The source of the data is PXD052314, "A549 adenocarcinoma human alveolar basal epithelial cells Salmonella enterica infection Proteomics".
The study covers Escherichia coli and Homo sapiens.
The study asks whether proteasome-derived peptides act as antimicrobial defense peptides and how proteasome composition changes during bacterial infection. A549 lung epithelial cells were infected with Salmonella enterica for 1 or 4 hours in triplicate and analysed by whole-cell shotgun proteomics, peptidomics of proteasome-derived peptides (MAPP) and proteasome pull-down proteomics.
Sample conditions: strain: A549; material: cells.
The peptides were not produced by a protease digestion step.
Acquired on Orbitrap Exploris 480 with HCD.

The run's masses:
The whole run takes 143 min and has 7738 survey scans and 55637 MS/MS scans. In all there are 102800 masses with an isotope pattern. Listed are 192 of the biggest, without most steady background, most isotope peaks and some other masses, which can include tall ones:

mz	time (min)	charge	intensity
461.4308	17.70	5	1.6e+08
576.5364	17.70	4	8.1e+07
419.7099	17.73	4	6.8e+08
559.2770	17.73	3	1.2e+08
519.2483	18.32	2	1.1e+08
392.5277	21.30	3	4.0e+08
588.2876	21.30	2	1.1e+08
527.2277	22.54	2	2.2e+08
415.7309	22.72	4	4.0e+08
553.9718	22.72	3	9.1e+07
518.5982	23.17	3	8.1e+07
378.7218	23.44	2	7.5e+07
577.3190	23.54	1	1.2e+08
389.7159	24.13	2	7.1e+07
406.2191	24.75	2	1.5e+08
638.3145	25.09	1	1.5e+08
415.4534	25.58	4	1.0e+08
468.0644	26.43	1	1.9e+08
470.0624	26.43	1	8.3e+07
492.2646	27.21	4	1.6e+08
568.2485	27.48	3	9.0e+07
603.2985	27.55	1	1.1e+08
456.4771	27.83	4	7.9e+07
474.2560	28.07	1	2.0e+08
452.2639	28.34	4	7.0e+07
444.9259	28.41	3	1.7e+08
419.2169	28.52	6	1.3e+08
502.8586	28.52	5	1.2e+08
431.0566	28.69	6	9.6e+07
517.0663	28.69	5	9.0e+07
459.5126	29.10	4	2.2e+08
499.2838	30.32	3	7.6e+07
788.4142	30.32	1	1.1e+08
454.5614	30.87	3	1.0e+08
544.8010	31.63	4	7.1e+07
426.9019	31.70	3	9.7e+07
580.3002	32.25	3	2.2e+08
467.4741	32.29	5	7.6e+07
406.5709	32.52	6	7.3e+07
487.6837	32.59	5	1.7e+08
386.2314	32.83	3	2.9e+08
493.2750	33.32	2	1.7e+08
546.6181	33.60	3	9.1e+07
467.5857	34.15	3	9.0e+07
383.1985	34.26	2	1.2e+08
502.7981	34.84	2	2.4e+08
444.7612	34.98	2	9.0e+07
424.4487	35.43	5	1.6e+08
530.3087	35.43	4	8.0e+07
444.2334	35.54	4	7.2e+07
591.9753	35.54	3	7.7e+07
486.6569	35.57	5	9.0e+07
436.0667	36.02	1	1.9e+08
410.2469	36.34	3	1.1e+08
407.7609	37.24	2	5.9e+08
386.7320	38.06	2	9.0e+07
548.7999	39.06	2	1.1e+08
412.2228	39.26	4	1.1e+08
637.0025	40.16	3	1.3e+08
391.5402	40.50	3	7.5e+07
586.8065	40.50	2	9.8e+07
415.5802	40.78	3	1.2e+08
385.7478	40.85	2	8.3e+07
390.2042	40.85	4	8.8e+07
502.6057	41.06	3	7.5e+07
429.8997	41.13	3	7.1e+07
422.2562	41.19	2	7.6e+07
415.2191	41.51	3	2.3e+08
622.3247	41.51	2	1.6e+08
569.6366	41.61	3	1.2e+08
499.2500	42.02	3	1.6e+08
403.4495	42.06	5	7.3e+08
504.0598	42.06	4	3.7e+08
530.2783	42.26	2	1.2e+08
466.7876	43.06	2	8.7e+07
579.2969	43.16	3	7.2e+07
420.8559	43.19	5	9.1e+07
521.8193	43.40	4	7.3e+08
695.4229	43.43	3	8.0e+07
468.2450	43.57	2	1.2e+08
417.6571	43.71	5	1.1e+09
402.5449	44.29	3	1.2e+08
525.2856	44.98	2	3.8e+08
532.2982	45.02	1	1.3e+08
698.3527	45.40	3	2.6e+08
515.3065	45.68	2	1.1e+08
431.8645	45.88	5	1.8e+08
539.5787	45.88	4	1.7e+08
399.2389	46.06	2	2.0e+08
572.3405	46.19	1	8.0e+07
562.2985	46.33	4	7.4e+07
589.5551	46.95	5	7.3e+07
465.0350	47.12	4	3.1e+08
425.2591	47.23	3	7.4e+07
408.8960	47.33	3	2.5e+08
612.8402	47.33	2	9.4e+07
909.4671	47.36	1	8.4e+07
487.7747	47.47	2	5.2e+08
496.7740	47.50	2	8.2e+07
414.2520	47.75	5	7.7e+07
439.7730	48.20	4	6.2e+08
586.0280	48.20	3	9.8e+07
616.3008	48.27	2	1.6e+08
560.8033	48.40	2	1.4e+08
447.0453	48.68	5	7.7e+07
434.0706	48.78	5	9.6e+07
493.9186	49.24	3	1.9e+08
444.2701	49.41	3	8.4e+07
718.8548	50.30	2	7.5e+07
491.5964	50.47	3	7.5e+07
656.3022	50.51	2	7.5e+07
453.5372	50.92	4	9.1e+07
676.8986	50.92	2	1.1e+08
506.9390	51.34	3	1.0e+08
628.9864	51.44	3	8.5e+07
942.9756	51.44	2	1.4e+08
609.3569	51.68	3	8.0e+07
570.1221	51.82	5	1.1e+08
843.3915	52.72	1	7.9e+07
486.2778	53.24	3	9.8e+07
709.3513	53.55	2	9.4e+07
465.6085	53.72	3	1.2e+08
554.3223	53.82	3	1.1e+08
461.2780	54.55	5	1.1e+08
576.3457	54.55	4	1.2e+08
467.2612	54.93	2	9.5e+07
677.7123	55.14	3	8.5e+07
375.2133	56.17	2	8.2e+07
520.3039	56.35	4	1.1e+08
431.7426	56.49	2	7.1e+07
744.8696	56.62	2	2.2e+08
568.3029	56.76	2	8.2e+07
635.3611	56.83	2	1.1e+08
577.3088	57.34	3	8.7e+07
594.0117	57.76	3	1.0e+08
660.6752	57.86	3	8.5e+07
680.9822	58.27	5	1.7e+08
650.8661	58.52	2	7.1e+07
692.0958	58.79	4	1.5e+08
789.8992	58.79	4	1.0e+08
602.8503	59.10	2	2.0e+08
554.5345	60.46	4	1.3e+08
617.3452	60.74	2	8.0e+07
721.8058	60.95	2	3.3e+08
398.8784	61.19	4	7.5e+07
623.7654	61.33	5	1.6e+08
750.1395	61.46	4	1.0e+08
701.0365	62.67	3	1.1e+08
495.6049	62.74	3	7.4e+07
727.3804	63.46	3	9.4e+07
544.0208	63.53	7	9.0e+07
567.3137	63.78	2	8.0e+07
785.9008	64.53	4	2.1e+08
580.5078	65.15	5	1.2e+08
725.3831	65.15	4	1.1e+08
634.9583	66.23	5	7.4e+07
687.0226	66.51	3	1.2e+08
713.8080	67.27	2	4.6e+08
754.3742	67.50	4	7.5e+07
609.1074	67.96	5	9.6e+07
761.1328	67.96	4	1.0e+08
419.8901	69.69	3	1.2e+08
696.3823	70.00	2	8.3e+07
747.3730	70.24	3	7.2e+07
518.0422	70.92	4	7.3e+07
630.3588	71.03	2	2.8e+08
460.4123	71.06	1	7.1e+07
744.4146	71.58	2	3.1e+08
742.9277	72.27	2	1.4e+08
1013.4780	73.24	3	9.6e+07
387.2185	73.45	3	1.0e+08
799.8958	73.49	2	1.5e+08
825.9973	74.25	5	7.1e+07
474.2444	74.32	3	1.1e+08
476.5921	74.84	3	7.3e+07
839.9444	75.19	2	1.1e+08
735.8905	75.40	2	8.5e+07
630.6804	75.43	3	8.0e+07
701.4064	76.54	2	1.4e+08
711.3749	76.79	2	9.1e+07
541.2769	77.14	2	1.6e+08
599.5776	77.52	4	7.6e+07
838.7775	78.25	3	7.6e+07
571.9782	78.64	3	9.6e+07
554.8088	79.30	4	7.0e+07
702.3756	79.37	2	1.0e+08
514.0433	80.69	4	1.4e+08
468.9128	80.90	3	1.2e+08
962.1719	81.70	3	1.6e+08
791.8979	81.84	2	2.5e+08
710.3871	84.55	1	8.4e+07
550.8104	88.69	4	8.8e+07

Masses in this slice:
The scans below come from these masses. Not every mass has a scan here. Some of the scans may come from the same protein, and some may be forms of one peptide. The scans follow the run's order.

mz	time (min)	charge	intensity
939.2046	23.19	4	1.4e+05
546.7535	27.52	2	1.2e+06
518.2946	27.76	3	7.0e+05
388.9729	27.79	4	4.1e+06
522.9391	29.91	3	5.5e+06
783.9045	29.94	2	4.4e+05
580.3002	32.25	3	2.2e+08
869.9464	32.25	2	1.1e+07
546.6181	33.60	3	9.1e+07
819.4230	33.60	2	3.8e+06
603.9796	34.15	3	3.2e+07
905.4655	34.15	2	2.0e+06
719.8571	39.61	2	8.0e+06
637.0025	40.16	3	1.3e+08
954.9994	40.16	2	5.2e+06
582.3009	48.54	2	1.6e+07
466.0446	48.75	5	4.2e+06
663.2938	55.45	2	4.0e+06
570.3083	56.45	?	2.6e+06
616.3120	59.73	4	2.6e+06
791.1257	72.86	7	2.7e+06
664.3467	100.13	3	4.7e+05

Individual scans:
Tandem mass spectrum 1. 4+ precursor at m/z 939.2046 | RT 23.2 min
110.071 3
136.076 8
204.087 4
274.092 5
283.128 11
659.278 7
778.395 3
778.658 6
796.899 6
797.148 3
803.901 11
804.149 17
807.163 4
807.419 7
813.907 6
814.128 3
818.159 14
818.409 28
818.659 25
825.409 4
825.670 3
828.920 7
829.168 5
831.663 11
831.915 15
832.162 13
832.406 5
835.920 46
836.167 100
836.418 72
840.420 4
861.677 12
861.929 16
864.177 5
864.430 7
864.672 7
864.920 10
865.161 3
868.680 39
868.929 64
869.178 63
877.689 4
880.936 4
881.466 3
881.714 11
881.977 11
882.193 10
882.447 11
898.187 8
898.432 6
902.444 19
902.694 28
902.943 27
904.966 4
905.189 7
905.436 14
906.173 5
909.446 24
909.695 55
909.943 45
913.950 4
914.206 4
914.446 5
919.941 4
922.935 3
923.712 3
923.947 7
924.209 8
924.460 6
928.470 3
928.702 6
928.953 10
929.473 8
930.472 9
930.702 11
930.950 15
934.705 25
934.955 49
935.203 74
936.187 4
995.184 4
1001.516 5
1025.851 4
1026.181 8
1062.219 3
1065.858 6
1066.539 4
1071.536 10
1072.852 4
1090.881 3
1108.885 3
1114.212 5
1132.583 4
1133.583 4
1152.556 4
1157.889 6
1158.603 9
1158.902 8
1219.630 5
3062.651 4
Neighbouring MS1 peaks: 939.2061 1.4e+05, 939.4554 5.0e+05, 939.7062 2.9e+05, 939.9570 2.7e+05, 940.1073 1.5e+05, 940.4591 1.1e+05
Ranked matches: no peptide assigned

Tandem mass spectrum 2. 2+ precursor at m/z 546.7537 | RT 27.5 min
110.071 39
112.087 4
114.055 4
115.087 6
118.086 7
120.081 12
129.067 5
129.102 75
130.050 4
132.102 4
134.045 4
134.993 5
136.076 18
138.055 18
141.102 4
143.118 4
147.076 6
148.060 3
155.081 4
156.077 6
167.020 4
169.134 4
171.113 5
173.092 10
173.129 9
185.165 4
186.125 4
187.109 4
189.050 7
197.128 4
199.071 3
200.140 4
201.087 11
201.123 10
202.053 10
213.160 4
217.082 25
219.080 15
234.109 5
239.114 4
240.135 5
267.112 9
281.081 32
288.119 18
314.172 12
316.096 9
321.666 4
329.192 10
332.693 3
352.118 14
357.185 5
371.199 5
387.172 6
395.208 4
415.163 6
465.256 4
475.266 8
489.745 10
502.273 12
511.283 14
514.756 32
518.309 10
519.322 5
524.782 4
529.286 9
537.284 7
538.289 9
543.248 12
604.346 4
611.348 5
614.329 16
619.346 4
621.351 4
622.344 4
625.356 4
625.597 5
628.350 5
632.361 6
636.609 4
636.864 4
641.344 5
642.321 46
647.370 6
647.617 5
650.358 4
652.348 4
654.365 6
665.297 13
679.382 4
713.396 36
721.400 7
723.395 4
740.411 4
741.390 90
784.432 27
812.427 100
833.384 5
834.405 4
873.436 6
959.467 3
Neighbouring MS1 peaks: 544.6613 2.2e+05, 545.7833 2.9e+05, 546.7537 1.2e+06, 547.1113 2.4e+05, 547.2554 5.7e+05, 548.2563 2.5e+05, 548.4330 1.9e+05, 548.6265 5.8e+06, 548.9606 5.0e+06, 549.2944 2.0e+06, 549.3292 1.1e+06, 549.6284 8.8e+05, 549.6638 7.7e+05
Ranked matches:
* [Acetyl]-AGSREVVAM[Oxidation]D, probability 99%
Fragment ions:
134.05	y_1
281.08	y_2
352.12	y_3
114.06	b_1
543.25	b_5
642.32	b_6
321.67	b_6++
741.39	b_7
371.20	b_7++
812.43	b_8
959.47	b_9
217.08	y_2-CH4SO
288.12	y_3-CH4SO
614.33	a_6
713.40	a_7
784.43	a_8
514.76	prec-CH4SO++
112.09	Imm-R-NH3

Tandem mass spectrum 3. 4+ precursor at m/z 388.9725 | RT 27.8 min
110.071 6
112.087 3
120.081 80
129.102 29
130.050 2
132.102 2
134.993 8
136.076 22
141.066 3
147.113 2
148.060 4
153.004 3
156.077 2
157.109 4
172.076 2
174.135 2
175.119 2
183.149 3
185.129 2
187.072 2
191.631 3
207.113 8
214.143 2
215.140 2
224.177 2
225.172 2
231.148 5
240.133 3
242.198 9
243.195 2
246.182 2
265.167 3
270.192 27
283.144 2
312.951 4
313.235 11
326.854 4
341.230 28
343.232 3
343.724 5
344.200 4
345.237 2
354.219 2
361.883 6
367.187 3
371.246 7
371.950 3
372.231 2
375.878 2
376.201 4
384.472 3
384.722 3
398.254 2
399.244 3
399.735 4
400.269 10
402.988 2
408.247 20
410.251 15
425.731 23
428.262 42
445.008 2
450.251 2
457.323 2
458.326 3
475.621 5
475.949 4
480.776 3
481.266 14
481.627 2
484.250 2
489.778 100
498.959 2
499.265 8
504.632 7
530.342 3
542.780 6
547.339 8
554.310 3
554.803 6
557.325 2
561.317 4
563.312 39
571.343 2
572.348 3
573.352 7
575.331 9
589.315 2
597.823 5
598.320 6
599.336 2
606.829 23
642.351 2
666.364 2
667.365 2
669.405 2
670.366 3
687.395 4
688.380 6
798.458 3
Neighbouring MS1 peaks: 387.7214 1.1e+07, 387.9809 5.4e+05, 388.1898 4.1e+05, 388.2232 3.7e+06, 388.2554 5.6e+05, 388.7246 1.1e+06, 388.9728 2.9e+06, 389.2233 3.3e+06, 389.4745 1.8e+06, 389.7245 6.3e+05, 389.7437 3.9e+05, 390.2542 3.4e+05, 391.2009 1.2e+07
Ranked matches:
* RLASFYERAGRVK, probability 99%
Fragment ions:
147.11	y_1
246.18	y_2
530.34	y_5
343.72	y_6++
408.25	y_7++
489.78	y_8++
326.85	y_8+++
563.31	y_9++
375.88	y_9+++
606.83	y_10++
642.35	y_11++
270.19	b_2
341.23	b_3
428.26	b_4
575.33	b_5
129.10	y_1-H2O
798.46	y_7-NH3
399.24	y_7-H2O++
399.74	y_7-NH3++
480.78	y_8-H2O++
481.27	y_8-NH3++
554.31	y_9-H2O++
554.80	y_9-NH3++
597.82	y_10-H2O++
598.32	y_10-NH3++
410.25	b_4-H2O
557.33	b_5-H2O
242.20	a_2
313.24	a_3
400.27	a_4
547.34	a_5
384.47	prec-H2O++++
185.13	int LA
112.09	Imm-R-NH3
120.08	Imm-F
136.08	Imm-Y
384.72	prec-H2O++++ M+1

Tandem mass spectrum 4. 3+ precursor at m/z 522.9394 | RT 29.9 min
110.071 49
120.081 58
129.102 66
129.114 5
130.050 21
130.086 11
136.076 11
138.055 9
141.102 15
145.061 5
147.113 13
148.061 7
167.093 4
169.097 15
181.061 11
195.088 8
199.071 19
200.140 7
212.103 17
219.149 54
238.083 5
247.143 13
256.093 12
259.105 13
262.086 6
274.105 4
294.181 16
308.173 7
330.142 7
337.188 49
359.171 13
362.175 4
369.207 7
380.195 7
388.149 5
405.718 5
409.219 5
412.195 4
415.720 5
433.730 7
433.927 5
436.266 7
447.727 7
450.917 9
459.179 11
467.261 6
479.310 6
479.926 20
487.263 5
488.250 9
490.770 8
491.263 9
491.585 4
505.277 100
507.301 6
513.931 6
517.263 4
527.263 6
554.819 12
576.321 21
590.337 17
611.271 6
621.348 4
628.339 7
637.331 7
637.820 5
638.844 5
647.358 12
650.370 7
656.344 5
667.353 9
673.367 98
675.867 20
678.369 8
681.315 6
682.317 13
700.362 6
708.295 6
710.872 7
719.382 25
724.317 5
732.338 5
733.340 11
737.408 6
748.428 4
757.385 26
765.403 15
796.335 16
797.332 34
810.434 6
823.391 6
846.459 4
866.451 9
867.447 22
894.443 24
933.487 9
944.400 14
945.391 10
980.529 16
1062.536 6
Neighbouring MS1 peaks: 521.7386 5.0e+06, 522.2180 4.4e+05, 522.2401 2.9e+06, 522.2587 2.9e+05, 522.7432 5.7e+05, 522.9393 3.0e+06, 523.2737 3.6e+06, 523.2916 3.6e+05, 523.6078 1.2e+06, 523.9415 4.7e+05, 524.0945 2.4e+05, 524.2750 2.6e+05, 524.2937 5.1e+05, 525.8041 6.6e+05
Ranked matches:
* [Acetyl]-SSGNAKIGHPAPNFK, probability 99%
Fragment ions:
147.11	y_1
294.18	y_2
505.28	y_4
576.32	y_5
673.37	y_6
337.19	y_6++
810.43	y_7
405.72	y_7++
867.45	y_8
980.53	y_9
490.77	y_9++
554.82	y_10++
590.34	y_11++
647.36	y_12++
675.87	y_13++
450.92	y_13+++
719.38	y_14++
479.93	y_14+++
130.05	b_1
274.11	b_3
388.15	b_4
459.18	b_5
700.36	b_7
757.39	b_8
894.44	b_9
447.73	b_9++
1062.54	b_11
129.10	y_1-H2O
130.09	y_1-NH3
488.25	y_4-NH3
656.34	y_6-NH3
638.84	y_12-NH3++
667.35	y_13-NH3++
710.87	y_14-NH3++
199.07	b_2-H2O
256.09	b_3-H2O
866.45	a_9
517.26	prec-NH3+++
141.10	int PA-CO
145.06	int SG
167.09	int GH-CO
169.10	int PA
195.09	int GH
200.14	int AK
212.10	int PN
259.11	int SGN
308.17	int IGH
330.14	int SGNA
359.17	int PNF
380.20	int PAPN
436.27	int KIGH
527.26	int PAPNF
110.07	Imm-H
120.08	Imm-F

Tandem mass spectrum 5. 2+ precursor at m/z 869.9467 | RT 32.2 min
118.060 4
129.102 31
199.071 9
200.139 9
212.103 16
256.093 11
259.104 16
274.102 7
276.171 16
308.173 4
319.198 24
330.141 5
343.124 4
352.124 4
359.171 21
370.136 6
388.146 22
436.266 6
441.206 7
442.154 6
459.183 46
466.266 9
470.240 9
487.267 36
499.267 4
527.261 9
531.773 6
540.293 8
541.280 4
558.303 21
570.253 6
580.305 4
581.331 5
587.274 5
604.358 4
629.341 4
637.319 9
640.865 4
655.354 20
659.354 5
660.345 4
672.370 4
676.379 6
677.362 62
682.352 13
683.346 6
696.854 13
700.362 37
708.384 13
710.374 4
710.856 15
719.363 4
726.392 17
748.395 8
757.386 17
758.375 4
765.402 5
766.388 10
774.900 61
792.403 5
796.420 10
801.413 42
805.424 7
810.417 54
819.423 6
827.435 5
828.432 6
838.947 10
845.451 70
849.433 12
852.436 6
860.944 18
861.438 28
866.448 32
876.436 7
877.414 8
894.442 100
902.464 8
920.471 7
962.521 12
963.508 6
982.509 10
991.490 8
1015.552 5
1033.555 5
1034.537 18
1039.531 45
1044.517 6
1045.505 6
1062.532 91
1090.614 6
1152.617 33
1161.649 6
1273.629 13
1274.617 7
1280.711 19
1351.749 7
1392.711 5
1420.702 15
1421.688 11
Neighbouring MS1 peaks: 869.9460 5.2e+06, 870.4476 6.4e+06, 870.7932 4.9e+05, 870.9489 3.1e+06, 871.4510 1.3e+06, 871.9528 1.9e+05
Against scan 4, the neutral mass is about 172.08 Da heavier. Shared peaks include that scan's b_3, b_4, b_5, b_7, b_8, b_9 and b_11. Moved by the same mass: that scan's y_1 to 319.20 (y_3 here), y_2 to 466.27 (y_4 here), y_4 to 677.36 (y_6 here), y_5 to 748.40 (y_7 here), y_6 to 845.45 (y_8 here).
Ranked matches:
* [Acetyl]-SSGNAKIGHPAPNFKAT, probability 99%
Fragment ions:
319.20	y_3
466.27	y_4
580.31	y_5
677.36	y_6
748.40	y_7
845.45	y_8
982.51	y_9
1039.53	y_10
1152.62	y_11
1280.71	y_12
640.87	y_12++
1351.75	y_13
676.38	y_13++
805.42	y_16++
274.10	b_3
388.15	b_4
459.18	b_5
587.27	b_6
700.36	b_7
757.39	b_8
894.44	b_9
991.49	b_10
1062.53	b_11
531.77	b_11++
1273.63	b_13
637.32	b_13++
1420.70	b_14
710.86	b_14++
774.90	b_15++
810.42	b_16++
659.35	y_6-H2O
827.44	y_8-H2O
828.43	y_8-NH3
796.42	y_16-H2O++
199.07	b_2-H2O
256.09	b_3-H2O
370.14	b_4-H2O
442.15	b_5-NH3
570.25	b_6-NH3
682.35	b_7-H2O
876.44	b_9-H2O
877.41	b_9-NH3
1044.52	b_11-H2O
1045.51	b_11-NH3
766.39	b_15-NH3++
801.41	b_16-H2O++
672.37	a_7
866.45	a_9
1034.54	a_11
1392.71	a_14
860.94	prec-H2O++
861.44	prec-NH3++
200.14	int AK
212.10	int PN
259.10	int SGN
276.17	int FK
308.17	int IGH
330.14	int SGNA
359.17	int PNF
436.27	int KIGH
487.27	int PNFK
527.26	int PAPNF
558.30	int PNFKA
655.35	int PAPNFK

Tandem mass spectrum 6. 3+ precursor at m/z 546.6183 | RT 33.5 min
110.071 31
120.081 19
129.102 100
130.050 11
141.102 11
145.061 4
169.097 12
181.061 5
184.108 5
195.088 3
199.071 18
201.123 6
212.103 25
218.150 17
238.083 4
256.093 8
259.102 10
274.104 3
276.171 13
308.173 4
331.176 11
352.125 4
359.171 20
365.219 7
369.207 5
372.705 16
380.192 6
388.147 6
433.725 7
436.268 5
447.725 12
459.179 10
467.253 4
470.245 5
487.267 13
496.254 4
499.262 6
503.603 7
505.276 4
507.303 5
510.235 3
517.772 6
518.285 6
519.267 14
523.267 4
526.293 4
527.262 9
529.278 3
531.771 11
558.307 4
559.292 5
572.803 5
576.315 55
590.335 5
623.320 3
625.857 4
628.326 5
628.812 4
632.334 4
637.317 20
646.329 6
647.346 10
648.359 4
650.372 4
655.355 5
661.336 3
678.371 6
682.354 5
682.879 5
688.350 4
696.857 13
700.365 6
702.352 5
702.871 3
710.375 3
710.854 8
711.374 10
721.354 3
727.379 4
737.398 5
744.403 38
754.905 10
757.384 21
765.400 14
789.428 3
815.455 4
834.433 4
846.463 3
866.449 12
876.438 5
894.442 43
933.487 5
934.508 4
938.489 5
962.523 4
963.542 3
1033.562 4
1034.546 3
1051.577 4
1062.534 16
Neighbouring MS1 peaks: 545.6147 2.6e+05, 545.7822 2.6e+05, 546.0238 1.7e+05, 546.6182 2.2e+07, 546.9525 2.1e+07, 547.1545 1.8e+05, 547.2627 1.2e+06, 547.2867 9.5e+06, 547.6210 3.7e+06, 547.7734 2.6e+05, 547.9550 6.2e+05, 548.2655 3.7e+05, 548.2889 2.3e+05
Relative to scan 4, this peptide measures about 71.04 Da heavier. Recurring here: that scan's b_3, b_4, b_5, b_7, b_8, b_9, b_9++ and b_11. Moved by the same mass: scan 4's y_1 to 218.15 (y_2 here), y_2 to 365.22 (y_3 here), y_4 to 576.32 (y_5 here), y_5 to 647.35 (y_6 here), y_6 to 744.40 (y_7 here).
Ranked matches:
* [Acetyl]-SSGNAKIGHPAPNFKA, probability 99%
Fragment ions:
218.15	y_2
365.22	y_3
576.32	y_5
647.35	y_6
744.40	y_7
372.71	y_7++
938.49	y_9
1051.58	y_10
526.29	y_10++
590.34	y_11++
625.86	y_12++
682.88	y_13++
754.91	y_15++
503.60	y_15+++
130.05	b_1
274.10	b_3
388.15	b_4
459.18	b_5
700.37	b_7
757.38	b_8
894.44	b_9
447.73	b_9++
496.25	b_10++
1062.53	b_11
531.77	b_11++
637.32	b_13++
710.85	b_14++
201.12	y_2-NH3
559.29	y_5-NH3
727.38	y_7-NH3
1034.55	y_10-NH3
517.77	y_10-NH3++
702.87	y_14-NH3++
199.07	b_2-H2O
256.09	b_3-H2O
682.35	b_7-H2O
876.44	b_9-H2O
628.81	b_13-NH3++
866.45	a_9
141.10	int PA-CO
145.06	int SG
169.10	int PA
184.11	int PN-CO
195.09	int GH
212.10	int PN
259.10	int SGN
276.17	int FK
308.17	int IGH
359.17	int PNF
380.19	int PAPN
436.27	int KIGH
487.27	int PNFK
527.26	int PAPNF
655.36	int PAPNFK
110.07	Imm-H
120.08	Imm-F

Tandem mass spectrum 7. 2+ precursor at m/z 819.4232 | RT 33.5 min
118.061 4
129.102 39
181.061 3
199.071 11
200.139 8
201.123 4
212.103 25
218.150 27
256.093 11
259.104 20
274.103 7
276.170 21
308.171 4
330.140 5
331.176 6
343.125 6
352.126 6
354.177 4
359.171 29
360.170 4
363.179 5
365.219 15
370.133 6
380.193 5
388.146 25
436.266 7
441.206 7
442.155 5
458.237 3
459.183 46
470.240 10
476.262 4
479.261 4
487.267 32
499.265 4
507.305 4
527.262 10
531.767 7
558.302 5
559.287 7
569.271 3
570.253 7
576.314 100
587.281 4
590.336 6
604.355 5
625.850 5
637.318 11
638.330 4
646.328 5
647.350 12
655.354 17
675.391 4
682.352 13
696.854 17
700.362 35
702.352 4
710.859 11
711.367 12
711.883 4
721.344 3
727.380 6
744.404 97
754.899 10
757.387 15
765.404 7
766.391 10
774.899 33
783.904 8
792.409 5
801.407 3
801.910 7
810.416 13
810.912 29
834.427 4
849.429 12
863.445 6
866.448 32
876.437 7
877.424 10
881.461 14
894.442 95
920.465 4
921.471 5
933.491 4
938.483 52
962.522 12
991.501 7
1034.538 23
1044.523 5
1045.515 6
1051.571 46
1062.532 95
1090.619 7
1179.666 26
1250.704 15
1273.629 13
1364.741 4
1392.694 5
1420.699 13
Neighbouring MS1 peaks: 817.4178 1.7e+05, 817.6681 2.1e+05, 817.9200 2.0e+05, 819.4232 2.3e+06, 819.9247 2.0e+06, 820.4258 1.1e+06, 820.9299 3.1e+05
The same neutral mass as scan 6, at another charge and at about the same time. Recurring here: scan 6's y_5, y_6, y_7, y_9, y_10, y_11++, y_12++ and y_15++.
Ranked matches:
* [Acetyl]-SSGNAKIGHPAPNFKA, probability 99%
Fragment ions:
218.15	y_2
365.22	y_3
479.26	y_4
576.31	y_5
647.35	y_6
744.40	y_7
881.46	y_8
938.48	y_9
1051.57	y_10
1179.67	y_11
590.34	y_11++
1250.70	y_12
625.85	y_12++
1364.74	y_13
754.90	y_15++
274.10	b_3
388.15	b_4
459.18	b_5
587.28	b_6
700.36	b_7
757.39	b_8
894.44	b_9
991.50	b_10
1062.53	b_11
531.77	b_11++
1273.63	b_13
637.32	b_13++
1420.70	b_14
710.86	b_14++
774.90	b_15++
200.14	y_2-H2O
201.12	y_2-NH3
559.29	y_5-NH3
727.38	y_7-NH3
1034.54	y_10-NH3
199.07	b_2-H2O
256.09	b_3-H2O
370.13	b_4-H2O
442.16	b_5-NH3
569.27	b_6-H2O
570.25	b_6-NH3
682.35	b_7-H2O
876.44	b_9-H2O
877.42	b_9-NH3
1044.52	b_11-H2O
1045.52	b_11-NH3
766.39	b_15-NH3++
866.45	a_9
1392.69	a_14
810.42	prec-H2O++
810.91	prec-NH3++
212.10	int PN
259.10	int SGN
276.17	int FK
308.17	int IGH
330.14	int SGNA
359.17	int PNF
363.18	int GHPA
380.19	int PAPN
436.27	int KIGH
487.27	int PNFK
527.26	int PAPNF
655.35	int PAPNFK
711.37	b_14++ M+1

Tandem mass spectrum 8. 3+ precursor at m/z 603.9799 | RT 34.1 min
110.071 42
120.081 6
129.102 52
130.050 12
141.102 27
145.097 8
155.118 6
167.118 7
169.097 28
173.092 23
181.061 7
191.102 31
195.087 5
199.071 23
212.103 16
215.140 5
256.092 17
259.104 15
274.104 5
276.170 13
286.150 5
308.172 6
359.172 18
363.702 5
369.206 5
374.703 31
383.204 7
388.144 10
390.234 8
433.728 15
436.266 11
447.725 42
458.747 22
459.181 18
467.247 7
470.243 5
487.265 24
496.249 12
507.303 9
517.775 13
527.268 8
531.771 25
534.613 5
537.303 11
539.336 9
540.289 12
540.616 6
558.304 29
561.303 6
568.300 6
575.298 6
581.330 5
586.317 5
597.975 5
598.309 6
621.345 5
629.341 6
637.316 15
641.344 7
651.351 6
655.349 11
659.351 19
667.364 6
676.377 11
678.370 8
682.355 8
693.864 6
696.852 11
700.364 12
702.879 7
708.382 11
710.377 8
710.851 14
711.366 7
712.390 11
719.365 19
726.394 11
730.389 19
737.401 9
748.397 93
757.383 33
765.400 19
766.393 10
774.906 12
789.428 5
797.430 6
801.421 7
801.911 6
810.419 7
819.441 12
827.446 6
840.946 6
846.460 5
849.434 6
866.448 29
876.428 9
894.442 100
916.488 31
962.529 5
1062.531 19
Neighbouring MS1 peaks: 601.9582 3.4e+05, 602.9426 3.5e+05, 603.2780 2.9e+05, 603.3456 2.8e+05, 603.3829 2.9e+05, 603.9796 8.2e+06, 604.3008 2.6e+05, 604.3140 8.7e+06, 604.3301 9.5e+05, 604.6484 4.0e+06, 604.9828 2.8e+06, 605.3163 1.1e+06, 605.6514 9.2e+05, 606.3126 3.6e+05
Compared with scan 5, this peptide measures about 71.04 Da heavier. Recurring here: scan 5's b_8, b_9, b_11, b_11++, b_13++, b_14++, b_15++ and b_16++. Shifted by that mass: that scan's y_3 to 390.23 (y_4 here), y_4 to 537.30 (y_5 here), y_5 to 651.35 (y_6 here), y_6 to 748.40 (y_7 here), y_7 to 819.44 (y_8 here).
Ranked matches:
* [Acetyl]-SSGNAKIGHPAPNFKATA, probability 99%
Fragment ions:
191.10	y_2
390.23	y_4
537.30	y_5
651.35	y_6
748.40	y_7
374.70	y_7++
819.44	y_8
916.49	y_9
458.75	y_9++
676.38	y_13++
797.43	y_16++
840.95	y_17++
130.05	b_1
274.10	b_3
388.14	b_4
459.18	b_5
700.36	b_7
757.38	b_8
894.44	b_9
447.73	b_9++
496.25	b_10++
1062.53	b_11
531.77	b_11++
637.32	b_13++
710.85	b_14++
774.91	b_15++
810.42	b_16++
173.09	y_2-H2O
730.39	y_7-H2O
801.42	y_8-H2O
667.36	y_13-H2O++
199.07	b_2-H2O
256.09	b_3-H2O
682.36	b_7-H2O
876.43	b_9-H2O
766.39	b_15-NH3++
801.91	b_16-NH3++
866.45	a_9
597.98	prec-H2O+++
598.31	prec-NH3+++
141.10	int PA-CO
169.10	int PA
195.09	int GH
212.10	int PN
259.10	int SGN
276.17	int FK
308.17	int IGH
359.17	int PNF
436.27	int KIGH
487.27	int PNFK
558.30	int PNFKA
659.35	int PNFKAT
110.07	Imm-H
120.08	Imm-F

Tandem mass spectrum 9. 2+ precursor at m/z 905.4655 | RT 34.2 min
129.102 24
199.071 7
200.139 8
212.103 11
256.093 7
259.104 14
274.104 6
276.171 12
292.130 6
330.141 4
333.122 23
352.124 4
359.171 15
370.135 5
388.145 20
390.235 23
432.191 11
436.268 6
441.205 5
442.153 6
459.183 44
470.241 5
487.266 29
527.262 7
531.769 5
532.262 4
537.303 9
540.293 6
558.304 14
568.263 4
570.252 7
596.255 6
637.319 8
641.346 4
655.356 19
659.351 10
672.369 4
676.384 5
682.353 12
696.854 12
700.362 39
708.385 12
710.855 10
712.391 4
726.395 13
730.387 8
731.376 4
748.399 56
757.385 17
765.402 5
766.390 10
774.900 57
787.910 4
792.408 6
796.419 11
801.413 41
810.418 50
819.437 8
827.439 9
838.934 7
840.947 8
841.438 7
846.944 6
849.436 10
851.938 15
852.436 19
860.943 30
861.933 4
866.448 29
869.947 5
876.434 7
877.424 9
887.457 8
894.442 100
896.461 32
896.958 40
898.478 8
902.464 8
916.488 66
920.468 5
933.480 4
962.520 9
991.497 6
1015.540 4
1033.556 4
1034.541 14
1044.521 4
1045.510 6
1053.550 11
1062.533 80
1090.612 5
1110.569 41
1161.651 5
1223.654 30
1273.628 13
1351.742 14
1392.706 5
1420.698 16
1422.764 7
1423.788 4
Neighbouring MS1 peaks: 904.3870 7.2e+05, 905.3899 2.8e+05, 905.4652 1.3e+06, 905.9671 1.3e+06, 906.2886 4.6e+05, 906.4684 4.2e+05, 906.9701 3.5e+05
The same neutral mass as scan 8, at another charge and at about the same time. The peaks in common include that scan's b_16++, y_4, y_5, y_7, y_8, y_9, y_13++ and y_17++.
Ranked matches:
* [Acetyl]-SSGNAKIGHPAPNFKATA, probability 99%
Fragment ions:
390.24	y_4
537.30	y_5
748.40	y_7
819.44	y_8
916.49	y_9
1053.55	y_10
1110.57	y_11
1223.65	y_12
1351.74	y_13
676.38	y_13++
840.95	y_17++
274.10	b_3
388.15	b_4
459.18	b_5
700.36	b_7
757.39	b_8
894.44	b_9
991.50	b_10
1062.53	b_11
531.77	b_11++
1273.63	b_13
637.32	b_13++
1420.70	b_14
710.86	b_14++
774.90	b_15++
810.42	b_16++
860.94	b_17++
730.39	y_7-H2O
731.38	y_7-NH3
898.48	y_9-H2O
199.07	b_2-H2O
256.09	b_3-H2O
370.14	b_4-H2O
442.15	b_5-NH3
570.25	b_6-NH3
682.35	b_7-H2O
876.43	b_9-H2O
877.42	b_9-NH3
1044.52	b_11-H2O
1045.51	b_11-NH3
766.39	b_15-NH3++
851.94	b_17-H2O++
852.44	b_17-NH3++
672.37	a_7
866.45	a_9
1034.54	a_11
1392.71	a_14
896.46	prec-H2O++
896.96	prec-NH3++
200.14	int AK
212.10	int PN
259.10	int SGN
276.17	int FK
330.14	int SGNA
359.17	int PNF
436.27	int KIGH
487.27	int PNFK
527.26	int PAPNF
558.30	int PNFKA
655.36	int PAPNFK
659.35	int PNFKAT

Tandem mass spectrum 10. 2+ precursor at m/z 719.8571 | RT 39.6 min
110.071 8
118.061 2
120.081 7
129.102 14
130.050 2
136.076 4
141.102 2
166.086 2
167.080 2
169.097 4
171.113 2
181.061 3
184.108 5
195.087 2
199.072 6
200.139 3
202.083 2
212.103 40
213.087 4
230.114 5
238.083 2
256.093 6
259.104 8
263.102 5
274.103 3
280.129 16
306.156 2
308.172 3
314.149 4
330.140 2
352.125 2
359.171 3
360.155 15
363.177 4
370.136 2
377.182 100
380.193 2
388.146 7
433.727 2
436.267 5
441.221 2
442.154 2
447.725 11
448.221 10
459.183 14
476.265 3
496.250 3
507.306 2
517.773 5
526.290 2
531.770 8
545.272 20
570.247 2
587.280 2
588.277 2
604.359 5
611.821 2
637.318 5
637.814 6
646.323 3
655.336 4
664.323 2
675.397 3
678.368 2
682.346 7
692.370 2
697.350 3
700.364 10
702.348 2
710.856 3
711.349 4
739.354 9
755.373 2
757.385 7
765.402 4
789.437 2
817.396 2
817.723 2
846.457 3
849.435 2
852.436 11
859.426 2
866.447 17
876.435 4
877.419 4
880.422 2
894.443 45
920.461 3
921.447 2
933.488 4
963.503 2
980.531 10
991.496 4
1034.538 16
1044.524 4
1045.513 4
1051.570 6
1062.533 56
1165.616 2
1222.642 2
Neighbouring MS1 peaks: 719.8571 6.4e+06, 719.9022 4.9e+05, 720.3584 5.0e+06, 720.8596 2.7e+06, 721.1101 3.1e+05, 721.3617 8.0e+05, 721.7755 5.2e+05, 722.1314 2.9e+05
Compared with scan 4, this peptide measures about 128.10 Da lighter. The peaks in common include that scan's b_3, b_4, b_5, b_7, b_8, b_9, b_9++ and b_11. Moved by the same mass: that scan's y_2 to 166.09 (y_1 here), y_4 to 377.18 (y_3 here), y_5 to 448.22 (y_4 here), y_6 to 545.27 (y_5 here), y_8 to 739.35 (y_7 here).
Ranked matches:
* [Acetyl]-SSGNAKIGHPAPNF, probability 99%
Fragment ions:
166.09	y_1
280.13	y_2
377.18	y_3
448.22	y_4
545.27	y_5
739.35	y_7
852.44	y_8
980.53	y_9
1051.57	y_10
526.29	y_10++
1165.62	y_11
1222.64	y_12
611.82	y_12++
655.34	y_13++
130.05	b_1
274.10	b_3
388.15	b_4
459.18	b_5
587.28	b_6
700.36	b_7
757.39	b_8
894.44	b_9
447.73	b_9++
991.50	b_10
496.25	b_10++
1062.53	b_11
531.77	b_11++
637.32	b_13++
263.10	y_2-NH3
359.17	y_3-H2O
360.16	y_3-NH3
963.50	y_9-NH3
1034.54	y_10-NH3
517.77	y_10-NH3++
199.07	b_2-H2O
256.09	b_3-H2O
370.14	b_4-H2O
442.15	b_5-NH3
570.25	b_6-NH3
682.35	b_7-H2O
876.44	b_9-H2O
877.42	b_9-NH3
1044.52	b_11-H2O
1045.51	b_11-NH3
866.45	a_9
710.86	prec-H2O++
711.35	prec-NH3++
141.10	int PA-CO
169.10	int PA
171.11	int IG
184.11	int PN-CO
195.09	int GH
200.14	int AK
212.10	int PN
259.10	int SGN
306.16	int HPA
308.17	int IGH
330.14	int SGNA
363.18	int GHPA
380.19	int PAPN
436.27	int KIGH
110.07	Imm-H
120.08	Imm-F
637.81	b_13++ M+1

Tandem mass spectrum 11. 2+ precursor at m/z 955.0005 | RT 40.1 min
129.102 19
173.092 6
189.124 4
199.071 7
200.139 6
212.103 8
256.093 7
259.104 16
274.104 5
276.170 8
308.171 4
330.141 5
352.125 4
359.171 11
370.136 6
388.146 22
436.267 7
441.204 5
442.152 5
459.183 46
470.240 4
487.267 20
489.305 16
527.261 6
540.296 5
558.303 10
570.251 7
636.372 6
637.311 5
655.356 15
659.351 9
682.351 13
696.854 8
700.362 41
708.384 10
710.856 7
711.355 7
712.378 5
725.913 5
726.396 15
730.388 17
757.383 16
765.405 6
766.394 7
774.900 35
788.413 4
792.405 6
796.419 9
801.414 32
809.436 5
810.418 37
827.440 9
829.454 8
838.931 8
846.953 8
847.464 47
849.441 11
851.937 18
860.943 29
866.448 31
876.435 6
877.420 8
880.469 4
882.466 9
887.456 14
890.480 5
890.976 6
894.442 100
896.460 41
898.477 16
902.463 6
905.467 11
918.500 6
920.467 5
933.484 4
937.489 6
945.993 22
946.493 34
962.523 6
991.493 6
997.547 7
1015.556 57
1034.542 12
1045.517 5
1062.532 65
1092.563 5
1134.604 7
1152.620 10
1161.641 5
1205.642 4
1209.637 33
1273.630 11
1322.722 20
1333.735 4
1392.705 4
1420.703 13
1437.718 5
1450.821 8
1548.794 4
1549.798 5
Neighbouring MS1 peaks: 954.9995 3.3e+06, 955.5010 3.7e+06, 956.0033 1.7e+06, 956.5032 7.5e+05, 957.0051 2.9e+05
Compared with scan 8, this peptide measures about 99.07 Da heavier. The peaks in common include scan 8's b_5, b_7, b_8, b_9, b_11, b_14++, b_15++ and b_16++. Moved by the same mass: that scan's y_4 to 489.31 (y_5 here), y_5 to 636.37 (y_6 here), y_7 to 847.46 (y_8 here), y_8 to 918.50 (y_9 here), y_9 to 1015.56 (y_10 here).
Ranked matches:
* [Acetyl]-SSGNAKIGHPAPNFKATAV, probability 99%
Fragment ions:
189.12	y_2
489.31	y_5
636.37	y_6
847.46	y_8
918.50	y_9
1015.56	y_10
1152.62	y_11
1209.64	y_12
1322.72	y_13
1450.82	y_14
725.91	y_14++
890.48	y_18++
274.10	b_3
388.15	b_4
459.18	b_5
700.36	b_7
757.38	b_8
894.44	b_9
991.49	b_10
1062.53	b_11
1273.63	b_13
1420.70	b_14
710.86	b_14++
1548.79	b_15
774.90	b_15++
810.42	b_16++
860.94	b_17++
896.46	b_18++
829.45	y_8-H2O
997.55	y_10-H2O
1134.60	y_11-H2O
199.07	b_2-H2O
256.09	b_3-H2O
370.14	b_4-H2O
442.15	b_5-NH3
570.25	b_6-NH3
682.35	b_7-H2O
876.44	b_9-H2O
877.42	b_9-NH3
801.41	b_16-H2O++
851.94	b_17-H2O++
887.46	b_18-H2O++
866.45	a_9
1034.54	a_11
1392.71	a_14
945.99	prec-H2O++
946.49	prec-NH3++
173.09	int AT
200.14	int AK
212.10	int PN
259.10	int SGN
276.17	int FK
308.17	int IGH
330.14	int SGNA
359.17	int PNF
436.27	int KIGH
487.27	int PNFK
527.26	int PAPNF
558.30	int PNFKA
655.36	int PAPNFK
659.35	int PNFKAT
711.36	b_14++ M+1
890.98	y_18++ M+1
1549.80	b_15 M+1

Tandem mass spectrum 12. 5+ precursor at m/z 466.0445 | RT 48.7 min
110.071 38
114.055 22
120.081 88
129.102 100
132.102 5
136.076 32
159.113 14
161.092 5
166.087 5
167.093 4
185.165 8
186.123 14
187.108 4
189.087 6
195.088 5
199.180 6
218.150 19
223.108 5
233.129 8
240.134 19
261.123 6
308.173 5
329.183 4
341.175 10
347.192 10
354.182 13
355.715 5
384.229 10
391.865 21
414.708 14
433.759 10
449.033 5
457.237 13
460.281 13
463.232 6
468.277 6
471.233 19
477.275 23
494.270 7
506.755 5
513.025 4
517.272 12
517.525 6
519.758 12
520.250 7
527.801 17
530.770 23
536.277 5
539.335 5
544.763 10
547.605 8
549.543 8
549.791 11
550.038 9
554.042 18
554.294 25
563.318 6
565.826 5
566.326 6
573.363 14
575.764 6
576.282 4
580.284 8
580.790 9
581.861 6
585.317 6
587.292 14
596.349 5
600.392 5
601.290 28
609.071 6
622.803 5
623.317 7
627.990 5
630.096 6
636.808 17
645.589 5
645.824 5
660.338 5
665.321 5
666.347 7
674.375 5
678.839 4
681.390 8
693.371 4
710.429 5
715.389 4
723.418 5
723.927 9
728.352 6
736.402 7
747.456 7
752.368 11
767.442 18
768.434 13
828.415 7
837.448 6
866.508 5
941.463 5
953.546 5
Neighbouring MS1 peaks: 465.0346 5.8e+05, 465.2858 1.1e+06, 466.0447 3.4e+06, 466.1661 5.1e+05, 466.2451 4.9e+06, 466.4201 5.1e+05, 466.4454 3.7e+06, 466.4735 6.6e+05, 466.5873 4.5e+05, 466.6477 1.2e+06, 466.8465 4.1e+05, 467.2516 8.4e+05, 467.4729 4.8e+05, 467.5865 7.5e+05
Ranked matches:
* [Acetyl]-AFGKSHRDPYATSVGHLIEKA, probability 99%
Fragment ions:
218.15	y_2
347.19	y_3
460.28	y_4
573.36	y_5
710.43	y_6
355.72	y_6++
767.44	y_7
384.23	y_7++
866.51	y_8
433.76	y_8++
953.55	y_9
477.28	y_9++
527.80	y_10++
563.32	y_11++
693.37	y_13++
114.06	b_1
261.12	b_2
941.46	b_8
471.23	b_8++
519.76	b_9++
601.29	b_10++
636.81	b_11++
329.18	y_3-H2O
468.28	y_9-H2O++
233.13	a_2
159.11	int SV-CO
161.09	int TS-CO
167.09	int GH-CO
186.12	int GK
187.11	int SV
189.09	int TS
195.09	int GH
308.17	int GHL
110.07	Imm-H
120.08	Imm-F
136.08	Imm-Y

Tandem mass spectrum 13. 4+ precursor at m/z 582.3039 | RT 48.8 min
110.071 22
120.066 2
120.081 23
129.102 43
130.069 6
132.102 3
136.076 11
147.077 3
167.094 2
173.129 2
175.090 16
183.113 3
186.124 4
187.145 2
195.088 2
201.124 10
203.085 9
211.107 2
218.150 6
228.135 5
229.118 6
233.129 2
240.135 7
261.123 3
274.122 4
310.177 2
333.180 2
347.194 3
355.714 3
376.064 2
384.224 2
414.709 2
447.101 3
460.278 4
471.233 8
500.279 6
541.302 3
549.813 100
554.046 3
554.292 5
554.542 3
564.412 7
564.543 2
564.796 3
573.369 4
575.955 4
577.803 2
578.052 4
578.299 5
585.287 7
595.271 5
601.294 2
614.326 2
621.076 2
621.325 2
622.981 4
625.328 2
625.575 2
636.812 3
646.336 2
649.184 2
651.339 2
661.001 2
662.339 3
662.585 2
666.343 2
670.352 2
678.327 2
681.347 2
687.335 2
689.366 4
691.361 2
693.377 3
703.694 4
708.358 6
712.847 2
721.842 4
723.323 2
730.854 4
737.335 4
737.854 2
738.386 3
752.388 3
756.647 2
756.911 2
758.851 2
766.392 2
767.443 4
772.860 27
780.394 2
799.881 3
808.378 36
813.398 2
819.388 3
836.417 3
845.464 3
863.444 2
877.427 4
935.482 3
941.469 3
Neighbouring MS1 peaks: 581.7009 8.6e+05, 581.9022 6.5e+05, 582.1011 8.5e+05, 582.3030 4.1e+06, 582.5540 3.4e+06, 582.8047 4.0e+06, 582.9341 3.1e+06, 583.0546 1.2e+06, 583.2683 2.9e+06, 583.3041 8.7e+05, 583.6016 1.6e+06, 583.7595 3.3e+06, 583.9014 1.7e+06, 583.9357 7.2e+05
Same neutral mass as scan 12, at another charge and at about the same time. Recurring here: scan 12's y_2, y_3, y_4, y_5, y_6++, y_7, y_7++ and y_13++.
Ranked matches:
* [Acetyl]-AFGKSHRDPYATSVGHLIEKA, probability 99%
Fragment ions:
218.15	y_2
347.19	y_3
460.28	y_4
573.37	y_5
355.71	y_6++
767.44	y_7
384.22	y_7++
693.38	y_13++
670.35	y_18+++
689.37	y_19+++
738.39	y_20+++
554.05	y_20++++
261.12	b_2
941.47	b_8
471.23	b_8++
601.29	b_10++
636.81	b_11++
687.34	b_12++
730.85	b_13++
780.39	b_14++
877.43	b_16++
585.29	b_16+++
622.98	b_17+++
703.69	b_19+++
201.12	y_2-NH3
678.33	b_12-H2O++
721.84	b_13-H2O++
799.88	b_15-H2O++
233.13	a_2
577.80	prec-H2O++++
578.05	prec-NH3++++
110.07	Imm-H
120.08	Imm-F
136.08	Imm-Y
554.29	y_20++++ M+1
554.54	y_20++++ M+2
578.30	prec-NH3++++ M+1
Probably mixed in: EVVQIFDKEG (2+, m/z 582.30): b_2 229.12, y_3 333.18, y_5 595.27, y_6 708.36, y_7 836.42, y_8 935.48

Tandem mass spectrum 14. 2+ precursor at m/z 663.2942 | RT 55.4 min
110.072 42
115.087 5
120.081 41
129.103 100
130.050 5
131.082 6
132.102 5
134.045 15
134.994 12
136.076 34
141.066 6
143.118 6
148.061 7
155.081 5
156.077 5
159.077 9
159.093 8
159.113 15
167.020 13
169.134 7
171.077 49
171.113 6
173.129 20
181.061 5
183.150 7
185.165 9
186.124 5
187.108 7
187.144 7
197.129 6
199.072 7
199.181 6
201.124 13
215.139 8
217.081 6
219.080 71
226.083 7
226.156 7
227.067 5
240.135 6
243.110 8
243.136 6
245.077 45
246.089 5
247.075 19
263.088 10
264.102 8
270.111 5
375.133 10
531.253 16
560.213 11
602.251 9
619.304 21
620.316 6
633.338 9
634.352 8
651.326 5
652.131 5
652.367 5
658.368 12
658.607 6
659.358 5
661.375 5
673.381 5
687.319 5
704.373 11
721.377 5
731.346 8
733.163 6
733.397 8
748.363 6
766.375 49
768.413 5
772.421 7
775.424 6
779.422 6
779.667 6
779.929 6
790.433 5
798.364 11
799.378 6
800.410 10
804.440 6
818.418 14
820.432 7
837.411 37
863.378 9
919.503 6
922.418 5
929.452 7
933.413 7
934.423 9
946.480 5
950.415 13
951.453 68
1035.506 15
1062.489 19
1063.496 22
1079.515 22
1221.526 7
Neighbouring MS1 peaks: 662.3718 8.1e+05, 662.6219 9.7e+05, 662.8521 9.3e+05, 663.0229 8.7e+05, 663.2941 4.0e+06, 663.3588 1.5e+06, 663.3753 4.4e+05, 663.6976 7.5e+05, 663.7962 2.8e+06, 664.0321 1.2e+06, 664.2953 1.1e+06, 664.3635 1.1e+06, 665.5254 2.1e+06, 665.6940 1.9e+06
Ranked matches:
* DMQNAFRSLED, probability 99%
Fragment ions:
134.05	y_1
263.09	y_2
619.30	y_5
766.38	y_6
837.41	y_7
951.45	y_8
1079.52	y_9
247.08	b_2
375.13	b_3
560.21	b_5
863.38	b_7
950.42	b_8
1063.50	b_9
245.08	y_2-H2O
748.36	y_6-H2O
934.42	y_8-NH3
1062.49	y_9-NH3
531.25	y_9-H2O++
219.08	a_2
922.42	a_8
1035.51	a_9
120.08	Imm-F

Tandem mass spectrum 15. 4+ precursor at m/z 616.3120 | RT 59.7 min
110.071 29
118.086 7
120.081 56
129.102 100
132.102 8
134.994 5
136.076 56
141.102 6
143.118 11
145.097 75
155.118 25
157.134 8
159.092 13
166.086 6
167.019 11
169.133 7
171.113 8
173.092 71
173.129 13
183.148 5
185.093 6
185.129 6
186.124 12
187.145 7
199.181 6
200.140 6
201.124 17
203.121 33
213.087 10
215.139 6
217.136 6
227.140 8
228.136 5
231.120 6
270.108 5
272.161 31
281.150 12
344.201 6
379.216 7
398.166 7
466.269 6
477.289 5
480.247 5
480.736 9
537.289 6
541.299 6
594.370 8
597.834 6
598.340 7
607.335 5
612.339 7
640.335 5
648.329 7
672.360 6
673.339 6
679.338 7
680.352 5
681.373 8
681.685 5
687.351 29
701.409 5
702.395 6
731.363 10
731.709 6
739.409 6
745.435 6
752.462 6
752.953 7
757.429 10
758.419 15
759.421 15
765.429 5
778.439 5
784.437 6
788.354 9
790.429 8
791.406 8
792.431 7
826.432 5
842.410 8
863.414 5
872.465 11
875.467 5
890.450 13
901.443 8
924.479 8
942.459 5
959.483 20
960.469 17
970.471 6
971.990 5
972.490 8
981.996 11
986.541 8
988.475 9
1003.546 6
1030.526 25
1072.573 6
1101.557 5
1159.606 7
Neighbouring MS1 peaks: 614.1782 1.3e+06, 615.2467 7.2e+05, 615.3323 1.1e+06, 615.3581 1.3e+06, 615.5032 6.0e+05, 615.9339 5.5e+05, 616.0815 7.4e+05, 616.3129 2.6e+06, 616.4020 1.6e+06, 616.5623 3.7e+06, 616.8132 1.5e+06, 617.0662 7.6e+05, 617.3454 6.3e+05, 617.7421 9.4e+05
Ranked matches:
* TAVMPDGQFKDISLSDYKGKYV, probability 99%
Fragment ions:
118.09	y_1
281.15	y_2
466.27	y_4
594.37	y_5
757.43	y_6
379.22	y_6++
872.47	y_7
959.48	y_8
480.25	y_8++
1072.57	y_9
1159.61	y_10
758.42	y_13++
924.48	y_16++
982.00	y_17++
1030.53	y_18++
687.35	y_18+++
173.09	b_2
272.16	b_3
942.46	y_8-NH3
145.10	a_2
270.11	int PDG
398.17	int PDGQ
120.08	Imm-F
136.08	Imm-Y

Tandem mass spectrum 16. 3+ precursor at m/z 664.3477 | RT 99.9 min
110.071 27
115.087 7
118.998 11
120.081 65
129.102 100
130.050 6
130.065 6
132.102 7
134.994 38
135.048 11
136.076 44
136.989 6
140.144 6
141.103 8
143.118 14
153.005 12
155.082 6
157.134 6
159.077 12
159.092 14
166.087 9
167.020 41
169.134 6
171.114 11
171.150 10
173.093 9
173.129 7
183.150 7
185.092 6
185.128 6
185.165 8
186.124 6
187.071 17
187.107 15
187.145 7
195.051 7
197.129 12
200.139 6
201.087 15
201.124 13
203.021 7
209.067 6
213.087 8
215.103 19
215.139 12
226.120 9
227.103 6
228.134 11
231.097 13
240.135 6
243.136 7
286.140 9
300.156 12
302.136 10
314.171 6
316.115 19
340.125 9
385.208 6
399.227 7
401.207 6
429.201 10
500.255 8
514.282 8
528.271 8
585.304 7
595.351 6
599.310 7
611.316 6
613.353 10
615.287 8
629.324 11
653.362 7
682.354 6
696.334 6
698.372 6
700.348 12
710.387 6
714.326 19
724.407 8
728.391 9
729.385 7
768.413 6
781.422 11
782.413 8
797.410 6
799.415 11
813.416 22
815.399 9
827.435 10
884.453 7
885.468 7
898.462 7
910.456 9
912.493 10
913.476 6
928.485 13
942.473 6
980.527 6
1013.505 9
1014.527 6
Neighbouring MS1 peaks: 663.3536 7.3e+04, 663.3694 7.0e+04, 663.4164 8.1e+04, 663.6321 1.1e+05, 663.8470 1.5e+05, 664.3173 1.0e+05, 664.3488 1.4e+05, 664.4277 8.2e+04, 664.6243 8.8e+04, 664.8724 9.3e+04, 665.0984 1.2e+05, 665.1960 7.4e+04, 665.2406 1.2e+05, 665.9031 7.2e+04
Ranked matches: not identified

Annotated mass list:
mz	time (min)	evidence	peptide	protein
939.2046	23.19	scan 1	no label	-
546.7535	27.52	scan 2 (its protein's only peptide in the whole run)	[Acetyl]-AGSREVVAM[Oxidation]D	ISG20 (rests on one peptide)
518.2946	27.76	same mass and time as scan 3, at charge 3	RLASFYERAGRVK	ATP6V1A
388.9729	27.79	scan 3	RLASFYERAGRVK	ATP6V1A
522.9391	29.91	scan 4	[Acetyl]-SSGNAKIGHPAPNFK	PRDX1
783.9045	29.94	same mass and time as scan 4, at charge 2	[Acetyl]-SSGNAKIGHPAPNFK	PRDX1
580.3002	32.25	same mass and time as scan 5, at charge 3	[Acetyl]-SSGNAKIGHPAPNFKAT	PRDX1
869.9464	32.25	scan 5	[Acetyl]-SSGNAKIGHPAPNFKAT	PRDX1
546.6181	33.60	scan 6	[Acetyl]-SSGNAKIGHPAPNFKA	PRDX1
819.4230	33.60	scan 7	[Acetyl]-SSGNAKIGHPAPNFKA	PRDX1
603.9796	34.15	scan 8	[Acetyl]-SSGNAKIGHPAPNFKATA	PRDX1
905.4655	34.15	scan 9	[Acetyl]-SSGNAKIGHPAPNFKATA	PRDX1
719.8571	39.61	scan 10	[Acetyl]-SSGNAKIGHPAPNF	PRDX1
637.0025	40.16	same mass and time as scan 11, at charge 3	[Acetyl]-SSGNAKIGHPAPNFKATAV	PRDX1
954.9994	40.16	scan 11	[Acetyl]-SSGNAKIGHPAPNFKATAV	PRDX1
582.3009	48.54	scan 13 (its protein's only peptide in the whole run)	[Acetyl]-AFGKSHRDPYATSVGHLIEKA	TOM1L1 (rests on one peptide)
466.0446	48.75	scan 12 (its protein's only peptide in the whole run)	[Acetyl]-AFGKSHRDPYATSVGHLIEKA	TOM1L1 (rests on one peptide)
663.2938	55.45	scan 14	DMQNAFRSLED	ATP6V1A
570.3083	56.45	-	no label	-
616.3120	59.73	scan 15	TAVMPDGQFKDISLSDYKGKYV	PRDX1
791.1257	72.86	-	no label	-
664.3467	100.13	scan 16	no label	-

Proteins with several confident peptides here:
- Scans 3 and 14: 2 peptides of V-type proton ATPase catalytic subunit A (ATP6V1A, P38606). These scans cover residues 381-393 and 607-617 of its 617 residues.
- Scans 4, 5, 6, 7, 8, 9, 10, 11 and 15: 7 peptides of Peroxiredoxin-1 (PRDX1, Q06830). These scans cover residues 2-39 of its 199 residues.